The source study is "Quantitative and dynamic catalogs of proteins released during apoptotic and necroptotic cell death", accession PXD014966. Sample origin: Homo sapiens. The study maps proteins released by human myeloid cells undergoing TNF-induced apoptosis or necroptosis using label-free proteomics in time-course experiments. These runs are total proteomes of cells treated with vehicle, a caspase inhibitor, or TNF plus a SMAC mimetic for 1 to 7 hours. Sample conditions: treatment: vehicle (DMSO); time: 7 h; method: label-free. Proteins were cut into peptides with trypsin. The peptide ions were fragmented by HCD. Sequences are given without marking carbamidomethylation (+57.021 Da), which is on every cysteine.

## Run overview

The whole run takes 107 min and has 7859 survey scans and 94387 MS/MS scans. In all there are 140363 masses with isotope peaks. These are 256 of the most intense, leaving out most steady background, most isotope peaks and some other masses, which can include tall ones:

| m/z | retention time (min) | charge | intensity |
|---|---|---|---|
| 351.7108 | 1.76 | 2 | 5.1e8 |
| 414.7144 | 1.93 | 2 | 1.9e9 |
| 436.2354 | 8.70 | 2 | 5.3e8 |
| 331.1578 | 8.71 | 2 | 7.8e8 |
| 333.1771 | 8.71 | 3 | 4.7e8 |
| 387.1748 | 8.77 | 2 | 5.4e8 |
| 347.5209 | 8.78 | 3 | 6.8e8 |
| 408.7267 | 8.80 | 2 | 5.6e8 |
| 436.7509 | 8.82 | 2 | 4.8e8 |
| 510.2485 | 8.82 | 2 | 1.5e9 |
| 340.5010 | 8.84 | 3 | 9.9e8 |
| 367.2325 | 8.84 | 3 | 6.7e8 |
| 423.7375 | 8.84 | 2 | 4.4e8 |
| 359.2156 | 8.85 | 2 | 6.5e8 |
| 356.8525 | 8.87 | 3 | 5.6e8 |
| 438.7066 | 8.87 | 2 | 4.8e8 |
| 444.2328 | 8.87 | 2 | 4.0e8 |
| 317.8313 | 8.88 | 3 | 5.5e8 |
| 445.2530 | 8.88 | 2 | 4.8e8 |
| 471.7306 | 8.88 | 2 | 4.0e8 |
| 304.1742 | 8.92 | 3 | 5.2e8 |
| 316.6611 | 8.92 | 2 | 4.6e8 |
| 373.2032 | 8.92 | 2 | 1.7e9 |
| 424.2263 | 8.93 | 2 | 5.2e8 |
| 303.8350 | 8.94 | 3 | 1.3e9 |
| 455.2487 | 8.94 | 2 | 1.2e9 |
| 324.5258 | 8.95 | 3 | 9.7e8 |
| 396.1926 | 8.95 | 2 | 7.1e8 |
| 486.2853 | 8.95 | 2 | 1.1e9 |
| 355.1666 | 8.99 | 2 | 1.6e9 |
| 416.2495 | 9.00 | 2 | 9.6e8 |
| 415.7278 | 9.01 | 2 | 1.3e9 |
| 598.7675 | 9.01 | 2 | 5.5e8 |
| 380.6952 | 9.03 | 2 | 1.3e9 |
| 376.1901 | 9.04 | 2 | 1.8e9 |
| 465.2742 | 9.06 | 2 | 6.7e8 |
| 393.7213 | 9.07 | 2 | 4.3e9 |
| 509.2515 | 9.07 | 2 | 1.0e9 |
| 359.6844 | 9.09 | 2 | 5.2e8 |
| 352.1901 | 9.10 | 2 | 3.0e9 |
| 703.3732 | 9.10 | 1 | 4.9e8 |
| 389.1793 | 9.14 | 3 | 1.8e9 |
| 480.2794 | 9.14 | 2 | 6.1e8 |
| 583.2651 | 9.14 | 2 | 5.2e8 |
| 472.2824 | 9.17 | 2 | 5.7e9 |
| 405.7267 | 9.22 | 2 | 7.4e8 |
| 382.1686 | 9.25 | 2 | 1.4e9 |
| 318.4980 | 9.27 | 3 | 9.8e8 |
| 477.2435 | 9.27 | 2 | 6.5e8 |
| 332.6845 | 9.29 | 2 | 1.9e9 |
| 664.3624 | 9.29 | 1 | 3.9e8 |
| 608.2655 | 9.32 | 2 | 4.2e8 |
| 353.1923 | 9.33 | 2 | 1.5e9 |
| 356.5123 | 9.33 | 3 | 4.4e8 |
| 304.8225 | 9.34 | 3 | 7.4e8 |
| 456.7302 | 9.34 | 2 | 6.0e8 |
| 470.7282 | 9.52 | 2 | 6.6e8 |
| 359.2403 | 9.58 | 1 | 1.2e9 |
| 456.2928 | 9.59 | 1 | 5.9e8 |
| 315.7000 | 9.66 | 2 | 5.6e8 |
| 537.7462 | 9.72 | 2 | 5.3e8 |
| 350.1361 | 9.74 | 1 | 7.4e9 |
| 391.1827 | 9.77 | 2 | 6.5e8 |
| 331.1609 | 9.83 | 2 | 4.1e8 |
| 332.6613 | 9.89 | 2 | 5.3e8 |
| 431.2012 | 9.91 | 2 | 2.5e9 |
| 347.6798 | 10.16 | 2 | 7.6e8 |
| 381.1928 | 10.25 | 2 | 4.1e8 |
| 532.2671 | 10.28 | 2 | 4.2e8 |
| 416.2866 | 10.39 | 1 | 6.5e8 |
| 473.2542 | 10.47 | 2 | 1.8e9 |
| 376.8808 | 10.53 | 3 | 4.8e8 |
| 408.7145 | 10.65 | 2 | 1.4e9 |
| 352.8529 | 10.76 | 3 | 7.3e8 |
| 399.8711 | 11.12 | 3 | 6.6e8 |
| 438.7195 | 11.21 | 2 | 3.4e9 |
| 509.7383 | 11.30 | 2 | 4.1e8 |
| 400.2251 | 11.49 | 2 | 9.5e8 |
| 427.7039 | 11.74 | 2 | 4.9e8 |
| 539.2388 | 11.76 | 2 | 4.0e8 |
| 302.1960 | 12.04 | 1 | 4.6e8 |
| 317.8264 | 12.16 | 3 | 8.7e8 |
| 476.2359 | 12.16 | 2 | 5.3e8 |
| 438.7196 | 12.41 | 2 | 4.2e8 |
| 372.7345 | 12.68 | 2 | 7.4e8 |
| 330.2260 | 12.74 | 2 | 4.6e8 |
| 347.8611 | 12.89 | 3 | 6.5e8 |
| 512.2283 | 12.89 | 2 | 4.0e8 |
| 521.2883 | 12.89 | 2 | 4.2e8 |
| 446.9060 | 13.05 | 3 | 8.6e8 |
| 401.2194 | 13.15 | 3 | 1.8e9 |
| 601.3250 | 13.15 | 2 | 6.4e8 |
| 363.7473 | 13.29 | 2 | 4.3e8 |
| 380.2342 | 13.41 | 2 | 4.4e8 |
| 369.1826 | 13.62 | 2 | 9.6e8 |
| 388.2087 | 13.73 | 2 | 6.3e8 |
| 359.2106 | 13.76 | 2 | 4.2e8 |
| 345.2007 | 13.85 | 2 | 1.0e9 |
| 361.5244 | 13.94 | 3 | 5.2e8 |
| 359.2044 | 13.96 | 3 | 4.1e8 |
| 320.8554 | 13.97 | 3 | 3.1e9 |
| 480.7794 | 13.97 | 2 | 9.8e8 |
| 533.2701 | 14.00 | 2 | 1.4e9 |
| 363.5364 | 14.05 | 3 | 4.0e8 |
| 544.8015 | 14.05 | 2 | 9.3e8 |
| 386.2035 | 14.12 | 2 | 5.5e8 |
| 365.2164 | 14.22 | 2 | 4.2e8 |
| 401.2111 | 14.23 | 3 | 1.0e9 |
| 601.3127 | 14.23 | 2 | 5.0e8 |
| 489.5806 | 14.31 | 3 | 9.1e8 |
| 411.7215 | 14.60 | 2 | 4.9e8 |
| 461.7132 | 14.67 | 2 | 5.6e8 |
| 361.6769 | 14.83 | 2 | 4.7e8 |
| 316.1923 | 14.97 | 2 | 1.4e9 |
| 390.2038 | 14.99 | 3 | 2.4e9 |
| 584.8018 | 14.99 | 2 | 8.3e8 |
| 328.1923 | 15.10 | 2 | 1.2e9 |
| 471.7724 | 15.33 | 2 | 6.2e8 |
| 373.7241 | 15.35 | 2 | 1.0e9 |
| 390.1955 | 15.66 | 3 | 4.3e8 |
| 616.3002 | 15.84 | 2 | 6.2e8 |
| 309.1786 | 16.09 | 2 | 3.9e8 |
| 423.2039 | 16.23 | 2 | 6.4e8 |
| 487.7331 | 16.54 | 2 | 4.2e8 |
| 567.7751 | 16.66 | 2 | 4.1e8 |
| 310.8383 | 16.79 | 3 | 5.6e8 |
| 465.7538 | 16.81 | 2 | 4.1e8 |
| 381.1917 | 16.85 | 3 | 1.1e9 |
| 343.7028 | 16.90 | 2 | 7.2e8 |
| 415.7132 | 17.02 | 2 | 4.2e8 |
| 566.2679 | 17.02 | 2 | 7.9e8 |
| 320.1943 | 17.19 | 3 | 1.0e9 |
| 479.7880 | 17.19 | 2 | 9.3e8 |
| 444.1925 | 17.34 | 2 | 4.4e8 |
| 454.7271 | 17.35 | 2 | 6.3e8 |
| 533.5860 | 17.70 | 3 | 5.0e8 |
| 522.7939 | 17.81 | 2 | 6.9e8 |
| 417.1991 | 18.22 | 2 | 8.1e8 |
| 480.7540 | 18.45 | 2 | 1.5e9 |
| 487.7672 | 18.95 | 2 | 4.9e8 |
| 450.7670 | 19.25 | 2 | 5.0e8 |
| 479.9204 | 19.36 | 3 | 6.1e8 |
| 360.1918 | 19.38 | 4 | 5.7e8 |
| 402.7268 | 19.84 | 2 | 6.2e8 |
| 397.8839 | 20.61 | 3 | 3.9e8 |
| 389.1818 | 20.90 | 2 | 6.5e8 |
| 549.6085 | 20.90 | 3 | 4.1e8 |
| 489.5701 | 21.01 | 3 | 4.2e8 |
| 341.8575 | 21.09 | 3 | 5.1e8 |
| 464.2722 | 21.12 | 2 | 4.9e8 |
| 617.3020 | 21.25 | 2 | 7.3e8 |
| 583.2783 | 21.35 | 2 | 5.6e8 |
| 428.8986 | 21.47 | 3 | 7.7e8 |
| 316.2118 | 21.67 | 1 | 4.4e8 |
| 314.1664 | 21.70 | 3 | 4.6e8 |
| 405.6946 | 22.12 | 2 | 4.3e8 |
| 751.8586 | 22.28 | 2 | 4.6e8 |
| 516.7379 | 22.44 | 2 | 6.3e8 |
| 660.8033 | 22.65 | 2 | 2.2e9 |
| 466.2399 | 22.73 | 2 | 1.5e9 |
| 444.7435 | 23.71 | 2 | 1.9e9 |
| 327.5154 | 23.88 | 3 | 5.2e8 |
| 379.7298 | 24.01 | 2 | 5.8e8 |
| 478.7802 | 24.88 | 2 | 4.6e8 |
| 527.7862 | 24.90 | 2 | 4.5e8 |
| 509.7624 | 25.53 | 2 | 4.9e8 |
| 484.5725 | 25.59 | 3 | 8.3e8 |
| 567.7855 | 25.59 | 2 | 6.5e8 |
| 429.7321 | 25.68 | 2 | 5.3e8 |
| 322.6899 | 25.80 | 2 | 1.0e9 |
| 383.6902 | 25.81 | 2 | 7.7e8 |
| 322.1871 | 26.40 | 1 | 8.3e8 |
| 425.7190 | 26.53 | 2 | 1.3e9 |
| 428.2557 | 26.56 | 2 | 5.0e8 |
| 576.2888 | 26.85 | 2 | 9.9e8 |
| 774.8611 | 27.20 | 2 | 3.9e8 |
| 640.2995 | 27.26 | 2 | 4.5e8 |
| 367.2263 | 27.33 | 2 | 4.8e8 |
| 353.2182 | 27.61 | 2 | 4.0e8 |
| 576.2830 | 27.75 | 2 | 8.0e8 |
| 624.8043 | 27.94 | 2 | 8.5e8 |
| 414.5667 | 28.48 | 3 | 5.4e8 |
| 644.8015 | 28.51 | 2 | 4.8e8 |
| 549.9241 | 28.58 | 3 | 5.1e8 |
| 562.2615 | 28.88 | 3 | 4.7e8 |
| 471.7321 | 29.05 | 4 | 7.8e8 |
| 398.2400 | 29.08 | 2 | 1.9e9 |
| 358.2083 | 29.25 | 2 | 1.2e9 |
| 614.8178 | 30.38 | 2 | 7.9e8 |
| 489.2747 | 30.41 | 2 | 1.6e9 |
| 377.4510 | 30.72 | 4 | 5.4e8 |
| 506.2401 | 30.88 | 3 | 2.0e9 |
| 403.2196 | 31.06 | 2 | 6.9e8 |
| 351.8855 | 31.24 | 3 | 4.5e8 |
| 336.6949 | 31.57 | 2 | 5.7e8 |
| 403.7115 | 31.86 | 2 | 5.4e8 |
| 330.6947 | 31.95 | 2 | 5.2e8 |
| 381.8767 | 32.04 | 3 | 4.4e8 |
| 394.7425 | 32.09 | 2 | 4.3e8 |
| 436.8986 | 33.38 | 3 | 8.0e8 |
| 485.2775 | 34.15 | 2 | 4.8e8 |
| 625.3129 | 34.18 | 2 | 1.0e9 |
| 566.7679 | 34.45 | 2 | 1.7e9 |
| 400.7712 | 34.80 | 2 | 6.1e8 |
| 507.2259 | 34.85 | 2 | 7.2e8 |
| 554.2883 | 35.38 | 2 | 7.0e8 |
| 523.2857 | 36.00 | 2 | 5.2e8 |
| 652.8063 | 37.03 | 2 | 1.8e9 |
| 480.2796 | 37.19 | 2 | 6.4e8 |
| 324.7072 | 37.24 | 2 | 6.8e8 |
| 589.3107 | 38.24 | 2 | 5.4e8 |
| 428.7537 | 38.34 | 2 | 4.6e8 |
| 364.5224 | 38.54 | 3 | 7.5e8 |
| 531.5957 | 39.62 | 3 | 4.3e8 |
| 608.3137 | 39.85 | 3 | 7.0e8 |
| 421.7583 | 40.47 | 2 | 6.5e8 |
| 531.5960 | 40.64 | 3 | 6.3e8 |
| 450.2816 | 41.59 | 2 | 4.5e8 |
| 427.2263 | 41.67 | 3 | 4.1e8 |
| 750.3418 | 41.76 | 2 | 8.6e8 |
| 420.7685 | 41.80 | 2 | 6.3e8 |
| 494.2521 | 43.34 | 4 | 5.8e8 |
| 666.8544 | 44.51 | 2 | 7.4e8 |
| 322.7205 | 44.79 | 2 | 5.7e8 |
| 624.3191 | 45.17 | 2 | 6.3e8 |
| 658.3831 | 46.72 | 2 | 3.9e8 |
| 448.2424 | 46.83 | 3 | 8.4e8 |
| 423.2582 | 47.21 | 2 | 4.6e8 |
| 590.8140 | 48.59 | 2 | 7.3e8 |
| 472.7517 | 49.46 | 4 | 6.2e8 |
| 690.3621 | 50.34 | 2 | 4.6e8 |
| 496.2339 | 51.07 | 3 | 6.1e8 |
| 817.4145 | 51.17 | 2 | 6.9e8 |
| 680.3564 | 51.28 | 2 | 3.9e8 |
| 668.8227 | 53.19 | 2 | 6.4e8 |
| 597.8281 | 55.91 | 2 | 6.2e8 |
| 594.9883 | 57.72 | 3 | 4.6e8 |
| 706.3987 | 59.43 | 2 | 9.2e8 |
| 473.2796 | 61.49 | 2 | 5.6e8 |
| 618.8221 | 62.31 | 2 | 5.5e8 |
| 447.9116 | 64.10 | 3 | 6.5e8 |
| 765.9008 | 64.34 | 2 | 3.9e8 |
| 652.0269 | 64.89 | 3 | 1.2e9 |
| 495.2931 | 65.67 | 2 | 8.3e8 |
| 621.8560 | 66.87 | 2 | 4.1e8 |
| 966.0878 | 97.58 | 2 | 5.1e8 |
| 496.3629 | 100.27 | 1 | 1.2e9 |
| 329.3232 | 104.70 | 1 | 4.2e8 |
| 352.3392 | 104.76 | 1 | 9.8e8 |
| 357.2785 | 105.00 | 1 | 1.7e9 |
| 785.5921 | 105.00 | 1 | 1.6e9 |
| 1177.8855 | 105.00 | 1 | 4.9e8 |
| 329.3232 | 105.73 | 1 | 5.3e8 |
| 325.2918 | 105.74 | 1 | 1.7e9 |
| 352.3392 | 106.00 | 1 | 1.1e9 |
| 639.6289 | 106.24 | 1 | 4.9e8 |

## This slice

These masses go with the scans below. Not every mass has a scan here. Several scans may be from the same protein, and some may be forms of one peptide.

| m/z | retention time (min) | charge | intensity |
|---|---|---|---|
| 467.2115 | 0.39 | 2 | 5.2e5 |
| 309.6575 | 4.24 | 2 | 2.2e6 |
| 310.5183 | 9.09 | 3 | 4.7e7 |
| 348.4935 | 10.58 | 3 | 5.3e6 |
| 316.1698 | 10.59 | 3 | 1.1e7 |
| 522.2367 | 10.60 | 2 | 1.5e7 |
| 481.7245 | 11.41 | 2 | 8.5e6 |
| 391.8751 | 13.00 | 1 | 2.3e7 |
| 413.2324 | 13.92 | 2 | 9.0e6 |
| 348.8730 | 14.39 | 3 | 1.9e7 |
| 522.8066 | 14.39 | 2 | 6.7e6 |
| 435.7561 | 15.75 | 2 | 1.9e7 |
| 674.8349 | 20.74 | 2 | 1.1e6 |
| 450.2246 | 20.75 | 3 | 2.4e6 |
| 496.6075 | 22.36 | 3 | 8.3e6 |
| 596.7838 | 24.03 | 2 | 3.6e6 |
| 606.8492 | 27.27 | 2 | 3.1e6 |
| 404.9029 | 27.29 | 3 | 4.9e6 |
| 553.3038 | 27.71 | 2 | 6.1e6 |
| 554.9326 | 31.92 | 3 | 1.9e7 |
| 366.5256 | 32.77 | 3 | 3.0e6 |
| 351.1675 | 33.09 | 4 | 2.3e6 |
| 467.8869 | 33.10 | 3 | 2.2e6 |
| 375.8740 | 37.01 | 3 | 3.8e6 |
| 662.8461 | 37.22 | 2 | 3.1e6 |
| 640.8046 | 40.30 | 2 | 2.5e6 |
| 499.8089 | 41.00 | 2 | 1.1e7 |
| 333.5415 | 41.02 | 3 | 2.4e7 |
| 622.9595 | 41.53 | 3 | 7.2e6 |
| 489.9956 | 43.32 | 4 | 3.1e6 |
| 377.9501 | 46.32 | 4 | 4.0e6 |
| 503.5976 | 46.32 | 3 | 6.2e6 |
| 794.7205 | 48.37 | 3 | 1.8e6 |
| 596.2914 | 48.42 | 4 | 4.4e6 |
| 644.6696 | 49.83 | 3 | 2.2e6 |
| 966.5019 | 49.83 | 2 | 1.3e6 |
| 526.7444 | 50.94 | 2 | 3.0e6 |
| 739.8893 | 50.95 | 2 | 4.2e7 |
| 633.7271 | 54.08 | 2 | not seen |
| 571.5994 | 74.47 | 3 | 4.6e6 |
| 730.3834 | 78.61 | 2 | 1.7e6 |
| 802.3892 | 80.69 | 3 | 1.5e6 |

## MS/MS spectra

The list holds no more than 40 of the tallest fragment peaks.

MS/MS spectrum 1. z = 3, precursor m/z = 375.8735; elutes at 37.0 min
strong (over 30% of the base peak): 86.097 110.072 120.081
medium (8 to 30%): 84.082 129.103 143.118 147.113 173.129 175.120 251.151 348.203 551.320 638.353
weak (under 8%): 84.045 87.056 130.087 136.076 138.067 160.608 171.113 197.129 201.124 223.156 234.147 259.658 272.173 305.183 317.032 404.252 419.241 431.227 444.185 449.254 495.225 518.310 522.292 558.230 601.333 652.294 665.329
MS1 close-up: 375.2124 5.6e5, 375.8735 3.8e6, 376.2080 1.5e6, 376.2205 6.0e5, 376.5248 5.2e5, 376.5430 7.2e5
Peaks accounted for: 147.113 (y1 +K); 234.147 (y2 +S); 495.225 (y4 +NM(+15.99)); 665.329 (y6 +GL); 348.203 (b3 +PLH); 518.310 (b5 +IG); 259.658 (b5 2+); 129.103 (y1-H2O); 130.087 (y1-NH3); 431.227 (y4-CH4SO); 601.333 (y6-CH4SO); 143.118 (IG-CO internal); 171.113 (IG internal); 223.156 (LH-CO internal); 251.151 (LH internal); 84.082 (immonium K-NH3); 86.097 (immonium L/I); 87.056 (immonium N); 110.072 (immonium H)
Sequence: PLHIGLNM(+15.99)SK
Estimated confidence: 99%
Other possibilities: none found
Protein: Glomulin (GLMN, Q92990)

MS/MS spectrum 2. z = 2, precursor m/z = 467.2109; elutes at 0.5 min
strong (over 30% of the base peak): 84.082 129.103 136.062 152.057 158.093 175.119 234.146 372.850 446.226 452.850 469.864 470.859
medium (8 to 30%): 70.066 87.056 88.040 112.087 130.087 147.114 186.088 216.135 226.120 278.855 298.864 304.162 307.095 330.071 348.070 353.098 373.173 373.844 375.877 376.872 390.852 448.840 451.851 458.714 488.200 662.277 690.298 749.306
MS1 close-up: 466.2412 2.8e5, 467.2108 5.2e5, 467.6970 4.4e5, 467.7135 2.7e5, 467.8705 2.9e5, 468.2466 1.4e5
Peaks accounted for: 147.114 (y1 +K); 234.146 (y2 +S); 446.226 (y4 +PD); 690.298 (y6 +ED); 373.173 (b3 +DKE); 488.200 (b4 +D); 129.103 (y1-H2O); 130.087 (y1-NH3); 226.120 (b2-H2O); 88.040 (a1); 216.135 (a2); 70.066 (immonium P); 84.082 (immonium K-NH3)
Sequence: DKEDPDSK
Estimated confidence: 99%
Other possibilities: none found
Protein: Midasin (MDN1, Q9NU22)

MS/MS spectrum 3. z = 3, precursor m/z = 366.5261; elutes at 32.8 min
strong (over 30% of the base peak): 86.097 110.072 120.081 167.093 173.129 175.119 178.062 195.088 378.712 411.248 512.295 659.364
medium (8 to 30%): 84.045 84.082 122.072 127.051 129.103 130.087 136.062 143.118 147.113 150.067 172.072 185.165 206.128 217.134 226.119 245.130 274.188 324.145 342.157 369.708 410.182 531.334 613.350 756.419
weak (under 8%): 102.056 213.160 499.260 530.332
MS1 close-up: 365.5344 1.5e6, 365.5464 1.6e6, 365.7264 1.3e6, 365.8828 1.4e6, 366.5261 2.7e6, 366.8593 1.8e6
Peaks accounted for: 175.119 (y1 +R); 274.188 (y2 +V); 411.248 (y3 +H); 206.128 (y3 2+); 512.295 (y4 +T); 659.364 (y5 +F); 756.419 (y6 +P); 378.712 (y6 2+); 195.088 (b2 +GH); 342.157 (b3 +F); 369.708 (y6-H2O 2+); 324.145 (b3-H2O); 167.093 (a2); 217.134 (FP-CO internal); 245.130 (FP internal); 110.072 (immonium H); 120.081 (immonium F)
Sequence: GHFPFTHVR
Estimated confidence: 99%
Other possibilities: none found
Protein: Adapter molecule crk (CRK, P46108)

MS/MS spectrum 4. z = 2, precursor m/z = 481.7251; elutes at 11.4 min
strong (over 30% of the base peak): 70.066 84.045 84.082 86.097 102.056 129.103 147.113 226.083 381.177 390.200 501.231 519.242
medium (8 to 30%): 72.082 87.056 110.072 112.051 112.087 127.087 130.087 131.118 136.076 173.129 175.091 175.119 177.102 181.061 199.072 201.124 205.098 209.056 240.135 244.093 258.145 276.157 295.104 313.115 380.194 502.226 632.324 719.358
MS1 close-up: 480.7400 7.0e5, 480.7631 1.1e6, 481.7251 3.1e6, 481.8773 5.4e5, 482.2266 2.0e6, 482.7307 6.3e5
Peaks accounted for: 147.113 (y1 +K); 276.157 (y2 +E); 390.200 (y3 +N); 519.242 (y4 +E); 632.324 (y5 +L); 719.358 (y6 +S); 244.093 (b2 +EN); 129.103 (y1-H2O); 130.087 (y1-NH3); 258.145 (y2-H2O); 501.231 (y4-H2O); 226.083 (b2-H2O); 313.115 (b3-H2O); 102.056 (a1); 173.129 (SL-CO internal); 201.124 (SL internal); 84.045 (immonium E-H2O); 84.082 (immonium K-NH3); 86.097 (immonium L/I); 87.056 (immonium N)
Sequence: ENSLENEK
Estimated confidence: 99%
Other possibilities: none found
Protein: Glomulin (GLMN, Q92990)

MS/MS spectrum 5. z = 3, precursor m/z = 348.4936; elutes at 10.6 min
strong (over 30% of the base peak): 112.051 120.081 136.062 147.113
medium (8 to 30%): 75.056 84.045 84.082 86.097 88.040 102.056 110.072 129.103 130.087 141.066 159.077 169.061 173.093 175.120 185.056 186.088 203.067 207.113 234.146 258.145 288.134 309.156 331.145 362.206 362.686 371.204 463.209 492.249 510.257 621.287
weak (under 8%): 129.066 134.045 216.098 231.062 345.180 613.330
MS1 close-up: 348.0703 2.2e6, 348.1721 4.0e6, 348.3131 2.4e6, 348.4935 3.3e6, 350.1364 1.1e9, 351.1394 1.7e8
Peaks accounted for: 147.113 (y1 +K); 234.146 (y2 +S); 371.204 (y3 +H); 613.330 (y5 +EI); 231.062 (b2 +DD); 129.103 (y1-H2O); 130.087 (y1-NH3); 362.686 (y6-H2O 2+); 88.040 (a1); 203.067 (a2); 84.045 (immonium E-H2O); 84.082 (immonium K-NH3); 86.097 (immonium L/I); 102.056 (immonium E); 110.072 (immonium H)
Sequence: DDAEEIHSK
Estimated confidence: 99%
Other possibilities: none found
Protein: Small nuclear ribonucleoprotein E (SNRPE, P62304)

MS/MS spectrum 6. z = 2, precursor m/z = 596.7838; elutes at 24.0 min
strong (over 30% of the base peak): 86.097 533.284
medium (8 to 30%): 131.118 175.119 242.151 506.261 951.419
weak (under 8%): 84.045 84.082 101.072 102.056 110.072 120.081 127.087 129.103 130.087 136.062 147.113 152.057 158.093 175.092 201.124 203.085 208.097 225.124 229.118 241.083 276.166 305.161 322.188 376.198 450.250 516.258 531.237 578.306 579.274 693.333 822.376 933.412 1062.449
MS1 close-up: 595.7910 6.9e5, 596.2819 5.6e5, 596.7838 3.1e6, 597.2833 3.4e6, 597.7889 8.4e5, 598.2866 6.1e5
Peaks accounted for: 175.119 (y1 +R); 322.188 (y2 +F); 450.250 (y3 +Q); 578.306 (y4 +Q); 693.333 (y5 +D); 822.376 (y6 +E); 951.419 (y7 +E); 242.151 (b2 +LQ); 158.093 (y1-NH3); 305.161 (y2-NH3); 933.412 (y7-H2O); 1062.449 (y8-NH3); 531.237 (y8-H2O 2+); 225.124 (b2-NH3); 84.045 (immonium E-H2O); 86.097 (immonium L/I); 101.072 (immonium Q); 102.056 (immonium E); 120.081 (immonium F)
Sequence: LQEEDQQFR
Estimated confidence: 99%
Other possibilities: none found
Protein: Growth factor receptor-bound protein 10 (GRB10, Q13322)

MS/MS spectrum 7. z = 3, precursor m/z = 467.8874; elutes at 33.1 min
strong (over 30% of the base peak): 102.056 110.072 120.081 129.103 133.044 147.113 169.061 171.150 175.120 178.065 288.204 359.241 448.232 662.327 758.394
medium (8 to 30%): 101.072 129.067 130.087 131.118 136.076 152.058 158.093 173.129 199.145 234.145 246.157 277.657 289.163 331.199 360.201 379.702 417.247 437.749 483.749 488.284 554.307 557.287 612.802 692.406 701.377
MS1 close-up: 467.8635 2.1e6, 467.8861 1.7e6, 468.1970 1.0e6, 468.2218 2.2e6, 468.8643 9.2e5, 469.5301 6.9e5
Peaks accounted for: 175.120 (y1 +R); 288.204 (y2 +L); 417.247 (y3 +E); 554.307 (y4 +H); 277.657 (y4 2+); 701.377 (y5 +F); 758.394 (y6 +G); 379.702 (y6 2+); 448.232 (y7 2+ +H); 483.749 (y8 2+ +A); 557.287 (y9 2+ +F); 158.093 (y1-NH3); 612.802 (y10-NH3 2+); 133.044 (a1); 101.072 (immonium Q); 102.056 (immonium E); 110.072 (immonium H); 120.081 (immonium F)
Sequence: CQFAHGFHELR
Estimated confidence: 99%
Other possibilities: none found
Protein: mRNA decay activator protein ZFP36L2 (ZFP36L2, P47974)

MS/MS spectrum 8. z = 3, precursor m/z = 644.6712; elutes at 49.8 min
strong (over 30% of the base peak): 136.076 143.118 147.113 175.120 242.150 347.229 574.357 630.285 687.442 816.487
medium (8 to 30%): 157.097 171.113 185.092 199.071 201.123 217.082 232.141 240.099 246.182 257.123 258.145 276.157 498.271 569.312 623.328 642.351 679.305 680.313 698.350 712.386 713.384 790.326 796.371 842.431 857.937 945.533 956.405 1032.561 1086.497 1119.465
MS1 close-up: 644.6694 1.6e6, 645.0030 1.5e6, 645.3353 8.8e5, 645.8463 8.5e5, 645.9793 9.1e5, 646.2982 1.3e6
Peaks accounted for: 147.113 (y1 +K); 246.182 (y2 +V); 347.229 (y3 +T); 574.357 (y6 +GAV); 687.442 (y7 +L); 816.487 (y8 +E); 945.533 (y9 +E); 1032.561 (y10 +S); 242.150 (b2 +IQ); 498.271 (b4 +QQ); 569.312 (b5 +A); 698.350 (b6 +E)
Sequence: IQQQAETTSEELGAVTVK
Estimated confidence: 99%
Other possibilities: none found
Protein: Protein unc-13 homolog D (UNC13D, Q70J99)

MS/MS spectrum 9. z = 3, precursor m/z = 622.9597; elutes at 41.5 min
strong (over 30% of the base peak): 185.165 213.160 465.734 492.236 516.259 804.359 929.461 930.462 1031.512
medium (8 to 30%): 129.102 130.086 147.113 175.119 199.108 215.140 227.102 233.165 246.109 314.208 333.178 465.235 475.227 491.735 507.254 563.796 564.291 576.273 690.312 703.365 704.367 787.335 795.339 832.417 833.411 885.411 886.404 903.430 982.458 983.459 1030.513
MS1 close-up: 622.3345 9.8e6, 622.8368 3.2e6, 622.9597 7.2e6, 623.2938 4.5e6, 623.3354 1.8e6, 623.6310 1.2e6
Peaks accounted for: none made
Sequence: unassigned

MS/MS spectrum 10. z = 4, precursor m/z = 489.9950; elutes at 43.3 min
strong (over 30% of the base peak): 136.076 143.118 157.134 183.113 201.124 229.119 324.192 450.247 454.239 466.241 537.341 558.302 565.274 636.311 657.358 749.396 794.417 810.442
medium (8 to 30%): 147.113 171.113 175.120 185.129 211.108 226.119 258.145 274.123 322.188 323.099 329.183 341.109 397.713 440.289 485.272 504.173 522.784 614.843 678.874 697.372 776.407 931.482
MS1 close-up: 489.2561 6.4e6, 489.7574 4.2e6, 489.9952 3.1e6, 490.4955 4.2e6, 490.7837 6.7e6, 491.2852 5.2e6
Peaks accounted for: none made
Sequence: no peptide assigned

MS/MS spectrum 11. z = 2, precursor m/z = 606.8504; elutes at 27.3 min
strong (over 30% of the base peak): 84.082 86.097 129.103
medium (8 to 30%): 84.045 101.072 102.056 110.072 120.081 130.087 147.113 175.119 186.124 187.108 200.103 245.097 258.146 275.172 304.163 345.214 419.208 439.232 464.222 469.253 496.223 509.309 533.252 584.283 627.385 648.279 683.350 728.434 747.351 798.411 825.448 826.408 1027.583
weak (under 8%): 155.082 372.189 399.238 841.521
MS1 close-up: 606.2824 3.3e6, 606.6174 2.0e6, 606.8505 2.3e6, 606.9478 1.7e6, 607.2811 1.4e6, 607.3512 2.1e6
Peaks accounted for: 147.113 (y1 +K); 275.172 (y2 +Q); 627.385 (y6); 728.434 (y7 +T); 841.521 (y8 +I); 1027.583 (y10 +GE); 186.124 (b2 +GK); 372.189 (b4 +GE); 825.448 (b9); 129.103 (y1-H2O); 130.087 (y1-NH3); 258.146 (y2-NH3); 84.045 (immonium E-H2O); 84.082 (immonium K-NH3); 86.097 (immonium L/I); 101.072 (immonium Q); 102.056 (immonium E)
Sequence: GKGEITPAAIQK
Estimated confidence: 99%
Other possibilities: none found
Protein: Protein SSXT (SS18, Q15532)
Probable second peptide in the scan: IERPGEGSPM(+15.99)VDNPM(+15.99)R, 3+, precursor 606.28. Ions: 175.119 (y1); 399.238 (b3); 419.208 (y3); 533.252 (y4); 648.279 (y5); 747.351 (y6); 826.408 (b8)

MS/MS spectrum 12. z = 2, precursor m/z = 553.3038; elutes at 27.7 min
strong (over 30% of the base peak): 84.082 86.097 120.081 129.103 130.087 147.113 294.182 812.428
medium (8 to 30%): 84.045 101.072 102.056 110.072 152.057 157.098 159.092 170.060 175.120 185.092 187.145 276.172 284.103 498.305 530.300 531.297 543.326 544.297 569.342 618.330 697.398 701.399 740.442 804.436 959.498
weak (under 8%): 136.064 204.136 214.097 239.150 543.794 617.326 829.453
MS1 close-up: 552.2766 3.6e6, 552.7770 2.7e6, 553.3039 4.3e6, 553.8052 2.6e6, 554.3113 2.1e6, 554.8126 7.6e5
Peaks accounted for: 147.113 (y1 +K); 294.182 (y2 +F); 498.305 (b4); 569.342 (b5 +A); 697.398 (b6 +Q); 812.428 (b7 +D); 959.498 (b8 +F); 129.103 (y1-H2O); 130.087 (y1-NH3); 239.150 (b2-NH3); 276.172 (b5-H2O 2+); 544.297 (prec-H2O 2+); 84.045 (immonium E-H2O); 84.082 (immonium K-NH3); 86.097 (immonium L/I); 101.072 (immonium Q); 102.056 (immonium E); 120.081 (immonium F)
Sequence: VREIAQDFK
Estimated confidence: 99%
Other possibilities: none found
Protein: Histone H3.1 (H3C1, P68431) (or a close relative)

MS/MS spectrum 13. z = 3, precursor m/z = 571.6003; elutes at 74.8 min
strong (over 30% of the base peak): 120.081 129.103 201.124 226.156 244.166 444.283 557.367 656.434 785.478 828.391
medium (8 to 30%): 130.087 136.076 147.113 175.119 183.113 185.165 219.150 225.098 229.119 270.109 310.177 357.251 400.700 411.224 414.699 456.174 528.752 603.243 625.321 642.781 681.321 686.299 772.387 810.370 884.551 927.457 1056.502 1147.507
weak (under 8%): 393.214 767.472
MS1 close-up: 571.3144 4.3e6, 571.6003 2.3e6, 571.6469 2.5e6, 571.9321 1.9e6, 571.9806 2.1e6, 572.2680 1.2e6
Peaks accounted for: 147.113 (y1 +K); 310.177 (y2 +Y); 625.321 (y5 +SDI); 772.387 (y6 +F); 1147.507 (y9 +DEM); 642.781 (y10 2+ +H); 686.299 (y11 2+ +S); 229.119 (b2 +DL); 681.321 (b6); 810.370 (b7 +E); 129.103 (y1-H2O); 130.087 (y1-NH3); 411.224 (b4-H2O); 201.124 (a2); 120.081 (immonium F); 136.076 (immonium Y)
Sequence: DLISHDEMFSDIYK
Estimated confidence: 99%
Other possibilities: none found
Protein: Translationally-controlled tumor protein (TPT1, P13693)

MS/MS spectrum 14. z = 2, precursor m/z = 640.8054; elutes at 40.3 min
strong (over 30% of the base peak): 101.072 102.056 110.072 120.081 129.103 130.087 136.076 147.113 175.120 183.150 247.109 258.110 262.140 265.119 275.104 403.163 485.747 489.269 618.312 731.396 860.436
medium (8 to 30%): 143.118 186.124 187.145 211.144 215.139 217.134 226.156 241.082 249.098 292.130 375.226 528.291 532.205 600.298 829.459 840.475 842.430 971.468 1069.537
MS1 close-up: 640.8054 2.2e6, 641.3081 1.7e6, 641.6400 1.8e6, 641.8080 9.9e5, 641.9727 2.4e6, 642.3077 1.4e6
Peaks accounted for: 147.113 (y1 +K); 262.140 (y2 +D); 375.226 (y3 +L); 489.269 (y4 +N); 618.312 (y5 +E); 731.396 (y6 +I); 860.436 (y7 +E); 129.103 (y1-H2O); 130.087 (y1-NH3); 600.298 (y5-H2O); 842.430 (y7-H2O); 971.468 (y8-NH3); 485.747 (y8-H2O 2+); 275.104 (b2-H2O); 403.163 (b3-H2O); 532.205 (b4-H2O); 102.056 (a1); 265.119 (a2); 258.110 (QE internal); 292.130 (YQ internal); 101.072 (immonium Q); 136.076 (immonium Y)
Sequence: EYQEIENLDK
Estimated confidence: 99%
Other possibilities: none found
Protein: ASNSD1 upstream open reading frame protein (ASDURF, L0R819)

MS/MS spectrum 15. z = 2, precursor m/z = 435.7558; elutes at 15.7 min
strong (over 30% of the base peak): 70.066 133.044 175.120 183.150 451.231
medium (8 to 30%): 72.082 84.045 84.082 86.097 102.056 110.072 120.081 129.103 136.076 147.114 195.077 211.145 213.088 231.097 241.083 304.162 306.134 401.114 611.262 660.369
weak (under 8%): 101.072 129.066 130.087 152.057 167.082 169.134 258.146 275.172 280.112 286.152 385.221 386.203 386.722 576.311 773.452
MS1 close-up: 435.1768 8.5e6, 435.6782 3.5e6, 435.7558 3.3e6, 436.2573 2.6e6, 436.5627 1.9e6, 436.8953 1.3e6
Peaks accounted for: 147.114 (y1 +K); 275.172 (y2 +Q); 660.369 (y6); 773.452 (y7 +L); 211.145 (b2 +PL); 129.103 (y1-H2O); 130.087 (y1-NH3); 258.146 (y2-NH3); 385.221 (y3-H2O); 386.203 (y3-NH3); 183.150 (a2); 70.066 (immonium P); 72.082 (immonium V); 84.045 (immonium Q-NH3); 84.082 (immonium K-NH3); 86.097 (immonium L/I); 101.072 (immonium Q)
Sequence: PLGTVQQK
Estimated confidence: 70%
Other possibilities: none found
Protein: HEAT repeat-containing protein 1 (HEATR1, Q9H583), if the peptide is right

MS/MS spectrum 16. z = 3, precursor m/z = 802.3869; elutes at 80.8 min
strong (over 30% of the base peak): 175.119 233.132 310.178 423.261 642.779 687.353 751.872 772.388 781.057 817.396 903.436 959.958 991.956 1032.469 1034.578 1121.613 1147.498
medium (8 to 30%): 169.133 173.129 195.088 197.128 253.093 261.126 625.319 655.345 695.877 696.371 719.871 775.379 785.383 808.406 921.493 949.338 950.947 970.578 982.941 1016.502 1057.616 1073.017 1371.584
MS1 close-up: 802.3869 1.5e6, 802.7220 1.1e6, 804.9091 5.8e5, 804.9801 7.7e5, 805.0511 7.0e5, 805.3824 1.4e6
Against scan 13, the neutral mass is about 692.36 Da heavier. Shared peaks include that scan's y2, y5, y6, y9 and y10 2+. Moved by the same mass: that scan's b2 to 921.493 (b7 here).
Peaks accounted for: 310.178 (y2 +YK); 423.261 (y3 +I); 625.319 (y5 +SD); 772.388 (y6 +F); 903.436 (y7 +M); 1032.469 (y8 +E); 1147.498 (y9 +D); 642.779 (y10 2+ +H); 1371.584 (y11 +S); 1073.017 (y17 2+); 261.126 (b2 +M(+15.99)I); 808.406 (b6); 921.493 (b7 +L); 1034.578 (b8 +I); 1121.613 (b9 +S); 687.353 (b11 2+ +HD); 751.872 (b12 2+ +E); 817.396 (b13 2+ +M); 991.956 (b16 2+ +FSD); 197.128 (b2-CH4SO); 970.578 (b8-CH4SO); 982.941 (b16-H2O 2+); 233.132 (a2); 781.057 (prec-CH4SO 3+); 253.093 (HD internal)
Sequence: M(+15.99)IIYRDLISHDEMFSDIYK
Estimated confidence: 99%
Other possibilities: none found
Protein: Translationally-controlled tumor protein (TPT1, P13693)

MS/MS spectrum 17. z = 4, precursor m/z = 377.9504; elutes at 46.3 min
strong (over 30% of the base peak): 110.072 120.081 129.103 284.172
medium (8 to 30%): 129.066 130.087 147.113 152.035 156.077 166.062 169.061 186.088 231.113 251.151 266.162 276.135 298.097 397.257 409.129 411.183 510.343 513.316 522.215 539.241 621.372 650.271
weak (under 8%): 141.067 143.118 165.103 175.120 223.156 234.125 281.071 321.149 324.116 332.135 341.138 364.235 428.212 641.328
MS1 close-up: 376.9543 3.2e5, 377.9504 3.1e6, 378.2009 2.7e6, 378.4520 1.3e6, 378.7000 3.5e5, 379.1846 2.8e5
Peaks accounted for: 147.113 (y1 +K); 284.172 (y2 +H); 397.257 (y3 +I); 510.343 (y4 +L); 186.088 (b2 +GQ); 129.103 (y1-H2O); 130.087 (y1-NH3); 266.162 (y2-H2O); 621.372 (y5-NH3); 169.061 (b2-NH3); 223.156 (HL-CO internal); 251.151 (HL internal); 276.135 (QF internal); 298.097 (CH internal); 364.235 (LIH internal); 411.183 (CHL internal); 539.241 (QCHL internal); 110.072 (immonium H); 120.081 (immonium F)
Sequence: GQCHLQFQLIHK
Estimated confidence: 90%
Other possibilities: none found
Protein: Protein unc-13 homolog D (UNC13D, Q70J99)

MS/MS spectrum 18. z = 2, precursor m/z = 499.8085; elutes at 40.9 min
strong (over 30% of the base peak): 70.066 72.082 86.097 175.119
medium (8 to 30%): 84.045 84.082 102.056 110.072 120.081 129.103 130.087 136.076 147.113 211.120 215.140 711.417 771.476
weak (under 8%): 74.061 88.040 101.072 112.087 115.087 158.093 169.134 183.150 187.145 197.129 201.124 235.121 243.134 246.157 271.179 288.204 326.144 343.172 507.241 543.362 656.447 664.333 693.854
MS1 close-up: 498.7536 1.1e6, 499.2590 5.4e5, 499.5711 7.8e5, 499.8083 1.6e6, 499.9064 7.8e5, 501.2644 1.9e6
Peaks accounted for: 175.119 (y1 +R); 288.204 (y2 +I); 543.362 (y5 +ALA); 656.447 (y6 +L); 771.476 (y7 +D); 343.172 (b3 +ARD); 711.417 (b7); 158.093 (y1-NH3); 271.179 (y2-NH3); 211.120 (b2-NH3); 326.144 (b3-NH3); 86.097 (immonium L/I); 88.040 (immonium D); 112.087 (immonium R-NH3)
Sequence: ARDLALAIR
Estimated confidence: 99%
Other possibilities: none found
Protein: Macrophage-capping protein (CAPG, P40121)

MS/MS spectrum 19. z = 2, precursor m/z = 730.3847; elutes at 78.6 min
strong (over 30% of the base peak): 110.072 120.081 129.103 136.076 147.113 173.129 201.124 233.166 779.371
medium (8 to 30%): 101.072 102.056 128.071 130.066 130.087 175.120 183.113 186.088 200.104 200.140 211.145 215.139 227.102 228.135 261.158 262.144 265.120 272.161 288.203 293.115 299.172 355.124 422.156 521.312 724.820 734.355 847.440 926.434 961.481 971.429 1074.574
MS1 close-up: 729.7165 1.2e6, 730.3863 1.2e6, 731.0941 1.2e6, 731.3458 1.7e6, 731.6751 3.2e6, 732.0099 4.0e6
Peaks accounted for: 147.113 (y1 +K); 262.144 (y2 +D); 734.355 (y6); 847.440 (y7 +L); 961.481 (y8 +N); 1074.574 (y9 +L); 201.124 (b2 +SL); 272.161 (b3 +A); 129.103 (y1-H2O); 130.087 (y1-NH3); 183.113 (b2-H2O); 173.129 (a2); 299.172 (LAN internal)
Sequence: SLANLNLNNMLDK
Estimated confidence: 99%
Other possibilities: none found
Protein: mRNA decay activator protein ZFP36L2 (ZFP36L2, P47974)

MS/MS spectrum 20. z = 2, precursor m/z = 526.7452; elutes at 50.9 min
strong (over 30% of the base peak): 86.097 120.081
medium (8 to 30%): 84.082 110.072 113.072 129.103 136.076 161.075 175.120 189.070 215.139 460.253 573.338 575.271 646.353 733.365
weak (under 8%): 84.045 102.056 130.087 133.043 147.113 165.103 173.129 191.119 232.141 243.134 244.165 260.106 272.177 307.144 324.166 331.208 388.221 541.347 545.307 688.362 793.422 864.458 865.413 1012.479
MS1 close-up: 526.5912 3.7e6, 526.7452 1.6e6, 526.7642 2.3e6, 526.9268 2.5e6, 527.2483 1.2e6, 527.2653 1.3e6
Peaks accounted for: 175.120 (y1 +R); 232.141 (y2 +G); 331.208 (y3 +V); 460.253 (y4 +Q(+0.98)); 573.338 (y5 +I); 733.365 (y6 +C); 215.139 (IQ(+0.98)-CO internal); 243.134 (IQ(+0.98) internal); 86.097 (immonium L/I); 120.081 (immonium F); 133.043 (immonium C(cam))
Sequence: GDFCIQ(+0.98)VGR
Estimated confidence: 99%
Other possibilities: none found
Protein: Isoform 3 of Nucleoside diphosphate kinase B (NME2, P22392-2) (or a close relative)

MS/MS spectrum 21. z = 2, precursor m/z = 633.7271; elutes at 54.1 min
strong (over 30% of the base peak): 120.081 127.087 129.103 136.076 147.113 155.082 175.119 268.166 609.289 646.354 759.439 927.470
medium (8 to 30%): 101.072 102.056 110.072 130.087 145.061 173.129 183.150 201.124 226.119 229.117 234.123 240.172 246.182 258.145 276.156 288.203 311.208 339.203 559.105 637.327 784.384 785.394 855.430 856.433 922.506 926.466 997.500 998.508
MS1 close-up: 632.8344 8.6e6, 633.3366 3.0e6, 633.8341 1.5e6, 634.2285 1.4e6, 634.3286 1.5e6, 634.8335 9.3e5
Peaks accounted for: none made
Sequence: no peptide assigned

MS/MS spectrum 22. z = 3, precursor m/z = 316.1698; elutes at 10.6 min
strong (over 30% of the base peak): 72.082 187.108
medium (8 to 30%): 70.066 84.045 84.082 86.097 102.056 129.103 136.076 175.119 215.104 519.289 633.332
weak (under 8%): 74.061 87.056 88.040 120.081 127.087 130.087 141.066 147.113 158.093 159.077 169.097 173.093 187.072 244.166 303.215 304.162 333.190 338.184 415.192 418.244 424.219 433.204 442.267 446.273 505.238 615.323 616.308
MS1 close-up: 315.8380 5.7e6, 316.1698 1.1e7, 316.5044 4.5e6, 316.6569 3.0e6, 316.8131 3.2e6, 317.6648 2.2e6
Peaks accounted for: 147.113 (y1 +K); 74.061 (y1 2+); 303.215 (y2 +R); 418.244 (y3 +D); 519.289 (y4 +T); 633.332 (y5 +N); 424.219 (y7 2+ +DV); 215.104 (b2 +VD); 129.103 (y1-H2O); 130.087 (y1-NH3); 615.323 (y5-H2O); 616.308 (y5-NH3); 187.108 (a2); 72.082 (immonium V); 84.082 (immonium K-NH3); 87.056 (immonium N); 88.040 (immonium D)
Sequence: VDVNTDRK
Estimated confidence: 99%
Other possibilities: none found
Protein: 45 kDa calcium-binding protein (SDF4, Q9BRK5)

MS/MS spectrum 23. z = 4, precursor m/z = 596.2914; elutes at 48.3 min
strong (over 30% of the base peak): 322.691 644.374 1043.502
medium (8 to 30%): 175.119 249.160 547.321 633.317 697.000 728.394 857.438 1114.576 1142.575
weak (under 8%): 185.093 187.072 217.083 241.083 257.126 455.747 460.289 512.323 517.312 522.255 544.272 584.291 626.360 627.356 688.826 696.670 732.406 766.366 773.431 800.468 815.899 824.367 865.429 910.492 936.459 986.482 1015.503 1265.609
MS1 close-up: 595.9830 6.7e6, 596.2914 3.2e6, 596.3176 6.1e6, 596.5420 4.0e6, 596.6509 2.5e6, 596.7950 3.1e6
Peaks accounted for: 175.119 (y1 +R); 517.312 (y4 +TLQ); 773.431 (y6 +QQ); 910.492 (y7 +H); 455.747 (y7 2+); 1265.609 (y10 +PEE); 633.317 (y10 2+); 815.899 (y13 2+ +HVE); 544.272 (y13 3+); 627.356 (y5-H2O); 688.826 (y11-H2O 2+); 249.160 (a2)
Sequence: YLQEAFHVEPEEHQQTLQR
Estimated confidence: 90%
Other possibilities: none found
Protein: Protein unc-13 homolog D (UNC13D, Q70J99)
Probable second peptide in the scan: IRLESEEEGVPSTAIR, 3+, precursor 595.98. Ions: 460.289 (y4); 512.323 (b4); 547.321 (y5); 644.374 (y6); 728.394 (b6); 800.468 (y8); 857.438 (b7); 986.482 (b8); 1043.502 (b9); 1142.575 (b10)

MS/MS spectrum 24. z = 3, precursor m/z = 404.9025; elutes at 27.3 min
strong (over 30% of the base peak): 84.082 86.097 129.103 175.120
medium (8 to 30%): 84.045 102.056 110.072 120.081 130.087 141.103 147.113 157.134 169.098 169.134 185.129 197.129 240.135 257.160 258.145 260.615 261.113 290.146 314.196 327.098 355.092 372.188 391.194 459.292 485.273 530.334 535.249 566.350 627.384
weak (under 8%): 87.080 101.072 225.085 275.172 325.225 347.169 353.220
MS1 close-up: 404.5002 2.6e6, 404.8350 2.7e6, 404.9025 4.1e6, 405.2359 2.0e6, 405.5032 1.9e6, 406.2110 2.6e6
The same neutral mass as scan 11, in a different charge state and at about the same time. Shared peaks include scan 11's b4, y1, y2 and y6.
Peaks accounted for: 147.113 (y1 +K); 275.172 (y2 +Q); 459.292 (y4 +AI); 530.334 (y5 +A); 627.384 (y6 +P); 314.196 (y6 2+); 372.188 (b4); 485.273 (b5 +I); 129.103 (y1-H2O); 130.087 (y1-NH3); 257.160 (y2-H2O); 258.145 (y2-NH3); 169.098 (b2-NH3); 240.135 (PAA internal); 353.220 (PAAI internal); 84.045 (immonium E-H2O); 84.082 (immonium K-NH3); 86.097 (immonium L/I); 101.072 (immonium Q); 102.056 (immonium E)
Sequence: GKGEITPAAIQK
Estimated confidence: 99%
Other possibilities: none found
Protein: Protein SSXT (SS18, Q15532)

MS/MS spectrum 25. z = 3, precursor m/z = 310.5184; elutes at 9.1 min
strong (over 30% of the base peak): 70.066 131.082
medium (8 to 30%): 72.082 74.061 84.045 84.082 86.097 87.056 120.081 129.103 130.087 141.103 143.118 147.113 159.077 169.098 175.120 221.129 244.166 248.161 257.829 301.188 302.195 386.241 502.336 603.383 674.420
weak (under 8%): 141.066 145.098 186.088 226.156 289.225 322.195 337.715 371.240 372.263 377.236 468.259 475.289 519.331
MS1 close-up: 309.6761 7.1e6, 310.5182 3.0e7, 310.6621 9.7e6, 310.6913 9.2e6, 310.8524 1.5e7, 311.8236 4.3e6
Peaks accounted for: none made
Sequence: unassigned

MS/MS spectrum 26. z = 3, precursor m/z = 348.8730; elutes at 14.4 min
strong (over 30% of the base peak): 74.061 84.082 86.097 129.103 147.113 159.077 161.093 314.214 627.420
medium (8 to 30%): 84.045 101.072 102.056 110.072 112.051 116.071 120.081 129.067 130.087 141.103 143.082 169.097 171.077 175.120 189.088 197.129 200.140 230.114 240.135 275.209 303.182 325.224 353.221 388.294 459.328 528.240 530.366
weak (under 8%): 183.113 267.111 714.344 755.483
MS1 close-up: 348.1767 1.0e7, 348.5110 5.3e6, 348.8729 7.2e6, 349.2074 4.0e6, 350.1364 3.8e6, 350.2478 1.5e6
Peaks accounted for: 147.113 (y1 +K); 74.061 (y1 2+); 275.209 (y2 +K); 388.294 (y3 +I); 459.328 (y4 +A); 530.366 (y5 +A); 627.420 (y6 +P); 314.214 (y6 2+); 755.483 (y8 +GA); 189.088 (b2 +TS); 129.103 (y1-H2O); 130.087 (y1-NH3); 171.077 (b2-H2O); 161.093 (a2); 101.072 (GA-CO internal); 129.067 (GA internal); 141.103 (AP-CO internal); 143.082 (AA internal); 159.077 (TG internal); 169.097 (AP internal); 230.114 (TGA internal); 240.135 (APA internal); 353.221 (PAAI internal); 84.082 (immonium K-NH3); 86.097 (immonium L/I)
Sequence: TSTGAPAAIKK
Estimated confidence: 99%
Other possibilities: none found
Protein: Macrophage-capping protein (CAPG, P40121)

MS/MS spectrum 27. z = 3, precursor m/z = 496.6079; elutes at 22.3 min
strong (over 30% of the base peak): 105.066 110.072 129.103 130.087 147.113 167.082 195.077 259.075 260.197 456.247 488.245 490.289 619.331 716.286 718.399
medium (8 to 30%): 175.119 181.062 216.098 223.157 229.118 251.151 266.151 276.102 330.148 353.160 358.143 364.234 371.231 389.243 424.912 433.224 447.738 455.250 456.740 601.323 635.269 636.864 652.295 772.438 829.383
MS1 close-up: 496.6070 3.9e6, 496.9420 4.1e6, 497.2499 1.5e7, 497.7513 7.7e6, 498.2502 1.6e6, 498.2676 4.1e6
Peaks accounted for: 147.113 (y1 +K); 266.151 (y4 2+ +QQQ); 772.438 (y6 +LQ); 455.250 (y7 2+ +H); 636.864 (y10 2+ +HLL); 424.912 (y10 3+); 216.098 (b2 +SQ); 353.160 (b3 +H); 129.103 (y1-H2O); 130.087 (y1-NH3); 110.072 (immonium H)
Sequence: SQHLLHLQQQQK
Estimated confidence: 99%
Other possibilities: none found
Protein: mRNA decay activator protein ZFP36L2 (ZFP36L2, P47974)
Probable second peptide in the scan: QM(+15.99)VETELK, 2+, precursor 497.25. Ions: 260.197 (y2); 276.102 (b2); 389.243 (y3); 490.289 (y4); 619.331 (y5); 718.399 (y6)

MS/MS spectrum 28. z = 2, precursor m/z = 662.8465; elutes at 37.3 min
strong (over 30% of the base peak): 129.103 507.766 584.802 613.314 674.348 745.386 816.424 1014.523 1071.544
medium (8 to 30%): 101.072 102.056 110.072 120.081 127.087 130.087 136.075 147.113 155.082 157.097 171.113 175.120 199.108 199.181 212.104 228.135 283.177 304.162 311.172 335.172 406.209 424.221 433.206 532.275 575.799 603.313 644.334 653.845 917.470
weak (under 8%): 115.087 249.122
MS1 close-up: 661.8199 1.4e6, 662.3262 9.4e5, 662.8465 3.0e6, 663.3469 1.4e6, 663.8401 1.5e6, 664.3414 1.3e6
Peaks accounted for: 175.120 (y1 +R); 304.162 (y2 +E); 433.206 (y3 +E); 532.275 (y4 +V); 603.313 (y5 +A); 674.348 (y6 +A); 745.386 (y7 +A); 816.424 (y8 +A); 917.470 (y9 +T); 1014.523 (y10 +P); 507.766 (y10 2+); 1071.544 (y11 +G); 584.802 (y12 2+ +P); 613.314 (y13 2+ +G); 157.097 (b2 +VG); 311.172 (b4 +PG); 575.799 (y12-H2O 2+); 129.103 (a2); 283.177 (a4); 653.845 (prec-H2O 2+); 127.087 (GP-CO internal); 155.082 (GP internal); 171.113 (AV internal); 199.108 (PT internal); 212.104 (GPG internal); 424.221 (PGPTA internal); 102.056 (immonium E)
Sequence: VGPGPTAAAAVEER
Estimated confidence: 99%
Other possibilities: none found
Protein: Cytoskeleton-associated protein 2-like (CKAP2L, Q8IYA6)

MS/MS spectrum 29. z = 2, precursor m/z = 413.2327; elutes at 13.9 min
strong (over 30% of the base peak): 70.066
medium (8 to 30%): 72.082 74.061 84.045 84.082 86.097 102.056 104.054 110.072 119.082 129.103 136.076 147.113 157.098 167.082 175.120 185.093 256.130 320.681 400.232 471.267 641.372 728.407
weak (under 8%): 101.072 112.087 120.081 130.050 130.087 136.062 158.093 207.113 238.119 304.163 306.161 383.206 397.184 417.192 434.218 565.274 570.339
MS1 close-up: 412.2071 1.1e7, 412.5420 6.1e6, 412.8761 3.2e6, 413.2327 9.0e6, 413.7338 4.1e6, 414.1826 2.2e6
Peaks accounted for: 175.120 (y1 +R); 400.232 (y3 +PQ); 471.267 (y4 +A); 570.339 (y5 +V); 641.372 (y6 +A); 728.407 (y7 +S); 185.093 (b2 +PS); 256.130 (b3 +A); 158.093 (y1-NH3); 383.206 (y3-NH3); 167.082 (b2-H2O); 238.119 (b3-H2O); 157.098 (a2); 70.066 (immonium P); 72.082 (immonium V); 84.045 (immonium Q-NH3); 101.072 (immonium Q); 112.087 (immonium R-NH3)
Sequence: PSAVAPQR
Estimated confidence: 99%
Other possibilities: none found
Protein: Exportin-6 (XPO6, Q96QU8)

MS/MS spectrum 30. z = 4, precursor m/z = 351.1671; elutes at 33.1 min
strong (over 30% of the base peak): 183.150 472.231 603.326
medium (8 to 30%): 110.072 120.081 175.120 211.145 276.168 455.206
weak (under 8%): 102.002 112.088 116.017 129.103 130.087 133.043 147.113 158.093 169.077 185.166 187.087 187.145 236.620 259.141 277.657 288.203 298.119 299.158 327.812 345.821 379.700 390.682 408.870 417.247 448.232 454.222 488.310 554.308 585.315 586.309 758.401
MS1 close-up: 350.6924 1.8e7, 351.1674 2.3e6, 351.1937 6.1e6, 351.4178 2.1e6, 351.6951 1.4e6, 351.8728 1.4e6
Same neutral mass as scan 7, in a different charge state and at about the same time. The peaks in common include that scan's y1, y2, y3, y4, y4 2+, y6, y6 2+ and y7 2+.
Peaks accounted for: 175.120 (y1 +R); 288.203 (y2 +L); 417.247 (y3 +E); 554.308 (y4 +H); 277.657 (y4 2+); 758.401 (y6 +GF); 379.700 (y6 2+); 448.232 (y7 2+ +H); 299.158 (y7 3+); 158.093 (y1-NH3); 133.043 (a1); 110.072 (immonium H); 112.088 (immonium R-NH3); 120.081 (immonium F)
Sequence: CQFAHGFHELR
Estimated confidence: 99%
Other possibilities: none found
Protein: mRNA decay activator protein ZFP36L2 (ZFP36L2, P47974)

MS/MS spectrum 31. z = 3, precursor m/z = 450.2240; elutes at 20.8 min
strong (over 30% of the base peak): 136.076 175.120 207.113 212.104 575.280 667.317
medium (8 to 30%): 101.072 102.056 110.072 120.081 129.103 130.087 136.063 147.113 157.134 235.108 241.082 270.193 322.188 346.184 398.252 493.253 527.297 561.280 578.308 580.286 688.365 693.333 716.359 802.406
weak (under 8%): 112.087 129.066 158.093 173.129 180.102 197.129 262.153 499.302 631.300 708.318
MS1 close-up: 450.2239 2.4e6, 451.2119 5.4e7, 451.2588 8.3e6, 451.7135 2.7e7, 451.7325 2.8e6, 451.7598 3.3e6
Relative to scan 6, the neutral mass is about 156.10 Da heavier. Shared peaks include that scan's y1, y2, y4 and y5. Shifted by that mass: scan 6's b2 to 398.252 (b3 here).
Peaks accounted for: 175.120 (y1 +R); 322.188 (y2 +F); 578.308 (y4 +QQ); 693.333 (y5 +D); 270.193 (b2 +RL); 398.252 (b3 +Q); 527.297 (b4 +E); 158.093 (y1-NH3); 561.280 (y4-NH3); 499.302 (a4); 101.072 (immonium Q); 102.056 (immonium E); 112.087 (immonium R-NH3); 120.081 (immonium F)
Sequence: RLQEEDQQFR
Estimated confidence: 99%
Other possibilities: none found
Protein: Growth factor receptor-bound protein 10 (GRB10, Q13322)
Probable second peptide in the scan: AYSSFGGGR, 2+, precursor 451.21. Ions: 235.108 (b2); 346.184 (y4); 493.253 (y5); 580.286 (y6); 667.317 (y7)

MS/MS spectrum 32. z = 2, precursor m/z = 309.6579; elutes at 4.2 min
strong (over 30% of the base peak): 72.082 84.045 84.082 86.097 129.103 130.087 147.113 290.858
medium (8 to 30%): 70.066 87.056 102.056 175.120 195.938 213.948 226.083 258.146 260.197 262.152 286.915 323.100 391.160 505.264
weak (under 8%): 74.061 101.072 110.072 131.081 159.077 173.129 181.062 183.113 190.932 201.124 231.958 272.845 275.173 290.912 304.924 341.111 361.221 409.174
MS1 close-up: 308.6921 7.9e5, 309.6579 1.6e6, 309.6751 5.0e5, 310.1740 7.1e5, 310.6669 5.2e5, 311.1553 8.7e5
Peaks accounted for: none made
Sequence: unassigned

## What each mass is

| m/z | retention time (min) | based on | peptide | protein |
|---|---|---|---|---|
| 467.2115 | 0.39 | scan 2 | DKEDPDSK | MDN1 |
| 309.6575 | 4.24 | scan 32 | unlabelled | - |
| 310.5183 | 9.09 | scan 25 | unlabelled | - |
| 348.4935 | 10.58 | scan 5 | DDAEEIHSK | SNRPE |
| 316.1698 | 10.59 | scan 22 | VDVNTDRK | SDF4 |
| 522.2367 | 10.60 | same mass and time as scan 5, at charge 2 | DDAEEIHSK | SNRPE |
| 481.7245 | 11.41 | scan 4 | ENSLENEK | GLMN |
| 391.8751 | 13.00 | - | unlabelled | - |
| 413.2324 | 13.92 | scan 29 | PSAVAPQR | XPO6 |
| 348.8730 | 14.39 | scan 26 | TSTGAPAAIKK | CAPG |
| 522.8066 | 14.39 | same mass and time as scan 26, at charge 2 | TSTGAPAAIKK | CAPG |
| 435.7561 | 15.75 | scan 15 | PLGTVQQK (uncertain) | HEATR1, if the peptide is right |
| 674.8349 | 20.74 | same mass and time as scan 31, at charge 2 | RLQEEDQQFR | GRB10 |
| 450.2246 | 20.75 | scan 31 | RLQEEDQQFR | GRB10 |
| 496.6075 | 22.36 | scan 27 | SQHLLHLQQQQK | ZFP36L2 |
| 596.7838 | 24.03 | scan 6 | LQEEDQQFR | GRB10 |
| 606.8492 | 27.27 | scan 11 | GKGEITPAAIQK | SS18 |
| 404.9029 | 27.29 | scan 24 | GKGEITPAAIQK | SS18 |
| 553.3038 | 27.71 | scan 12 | VREIAQDFK | H3C1 (or a close relative) |
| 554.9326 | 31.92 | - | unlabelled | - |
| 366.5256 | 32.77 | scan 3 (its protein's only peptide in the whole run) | GHFPFTHVR | CRK (rests on one peptide) |
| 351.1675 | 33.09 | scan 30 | CQFAHGFHELR | ZFP36L2 |
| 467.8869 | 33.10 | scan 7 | CQFAHGFHELR | ZFP36L2 |
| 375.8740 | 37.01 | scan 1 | PLHIGLNM(+15.99)SK | GLMN |
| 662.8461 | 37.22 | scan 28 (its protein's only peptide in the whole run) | VGPGPTAAAAVEER | CKAP2L (rests on one peptide) |
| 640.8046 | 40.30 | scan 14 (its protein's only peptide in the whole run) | EYQEIENLDK | ASDURF (rests on one peptide) |
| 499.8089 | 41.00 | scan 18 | ARDLALAIR | CAPG |
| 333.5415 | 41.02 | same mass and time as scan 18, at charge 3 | ARDLALAIR | CAPG |
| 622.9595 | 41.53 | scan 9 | unlabelled | - |
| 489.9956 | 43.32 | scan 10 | unlabelled | - |
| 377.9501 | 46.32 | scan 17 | GQCHLQFQLIHK | UNC13D |
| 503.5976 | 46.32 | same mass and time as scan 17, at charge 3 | GQCHLQFQLIHK | UNC13D |
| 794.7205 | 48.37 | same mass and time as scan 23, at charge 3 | YLQEAFHVEPEEHQQTLQR | UNC13D |
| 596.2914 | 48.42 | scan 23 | YLQEAFHVEPEEHQQTLQR | UNC13D |
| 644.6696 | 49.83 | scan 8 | IQQQAETTSEELGAVTVK | UNC13D |
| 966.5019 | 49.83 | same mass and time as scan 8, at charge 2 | IQQQAETTSEELGAVTVK | UNC13D |
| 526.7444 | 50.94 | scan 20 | GDFCIQ(+0.98)VGR | NME2 (or a close relative) |
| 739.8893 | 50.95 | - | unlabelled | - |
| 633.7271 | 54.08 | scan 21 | unlabelled | - |
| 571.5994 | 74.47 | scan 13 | DLISHDEMFSDIYK | TPT1 |
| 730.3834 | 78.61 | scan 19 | SLANLNLNNMLDK | ZFP36L2 |
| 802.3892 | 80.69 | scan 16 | M(+15.99)IIYRDLISHDEMFSDIYK | TPT1 |

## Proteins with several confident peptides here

- Scans 1 and 4: 2 peptides of Glomulin (GLMN, Q92990). These scans cover residues 196-203 and 508-517 of its 594 residues.
- Scans 6 and 31: 2 peptides of Growth factor receptor-bound protein 10 (GRB10, Q13322). These scans cover residues 122-131 of its 594 residues.
- Scans 7, 19, 27 and 30: 3 peptides of mRNA decay activator protein ZFP36L2 (ZFP36L2, P47974). These scans cover residues 21-33, 131-142 and 174-184 of its 494 residues.
- Scans 8, 17 and 23: 3 peptides of Protein unc-13 homolog D (UNC13D, Q70J99). These scans cover residues 84-102, 274-285 and 900-917 of its 1090 residues.
- Scans 13 and 16: 2 peptides of Translationally-controlled tumor protein (TPT1, P13693). These scans cover residues 1-19 of its 172 residues.
- Scans 18 and 26: 2 peptides of Macrophage-capping protein (CAPG, P40121). These scans cover residues 128-138 and 190-198 of its 348 residues.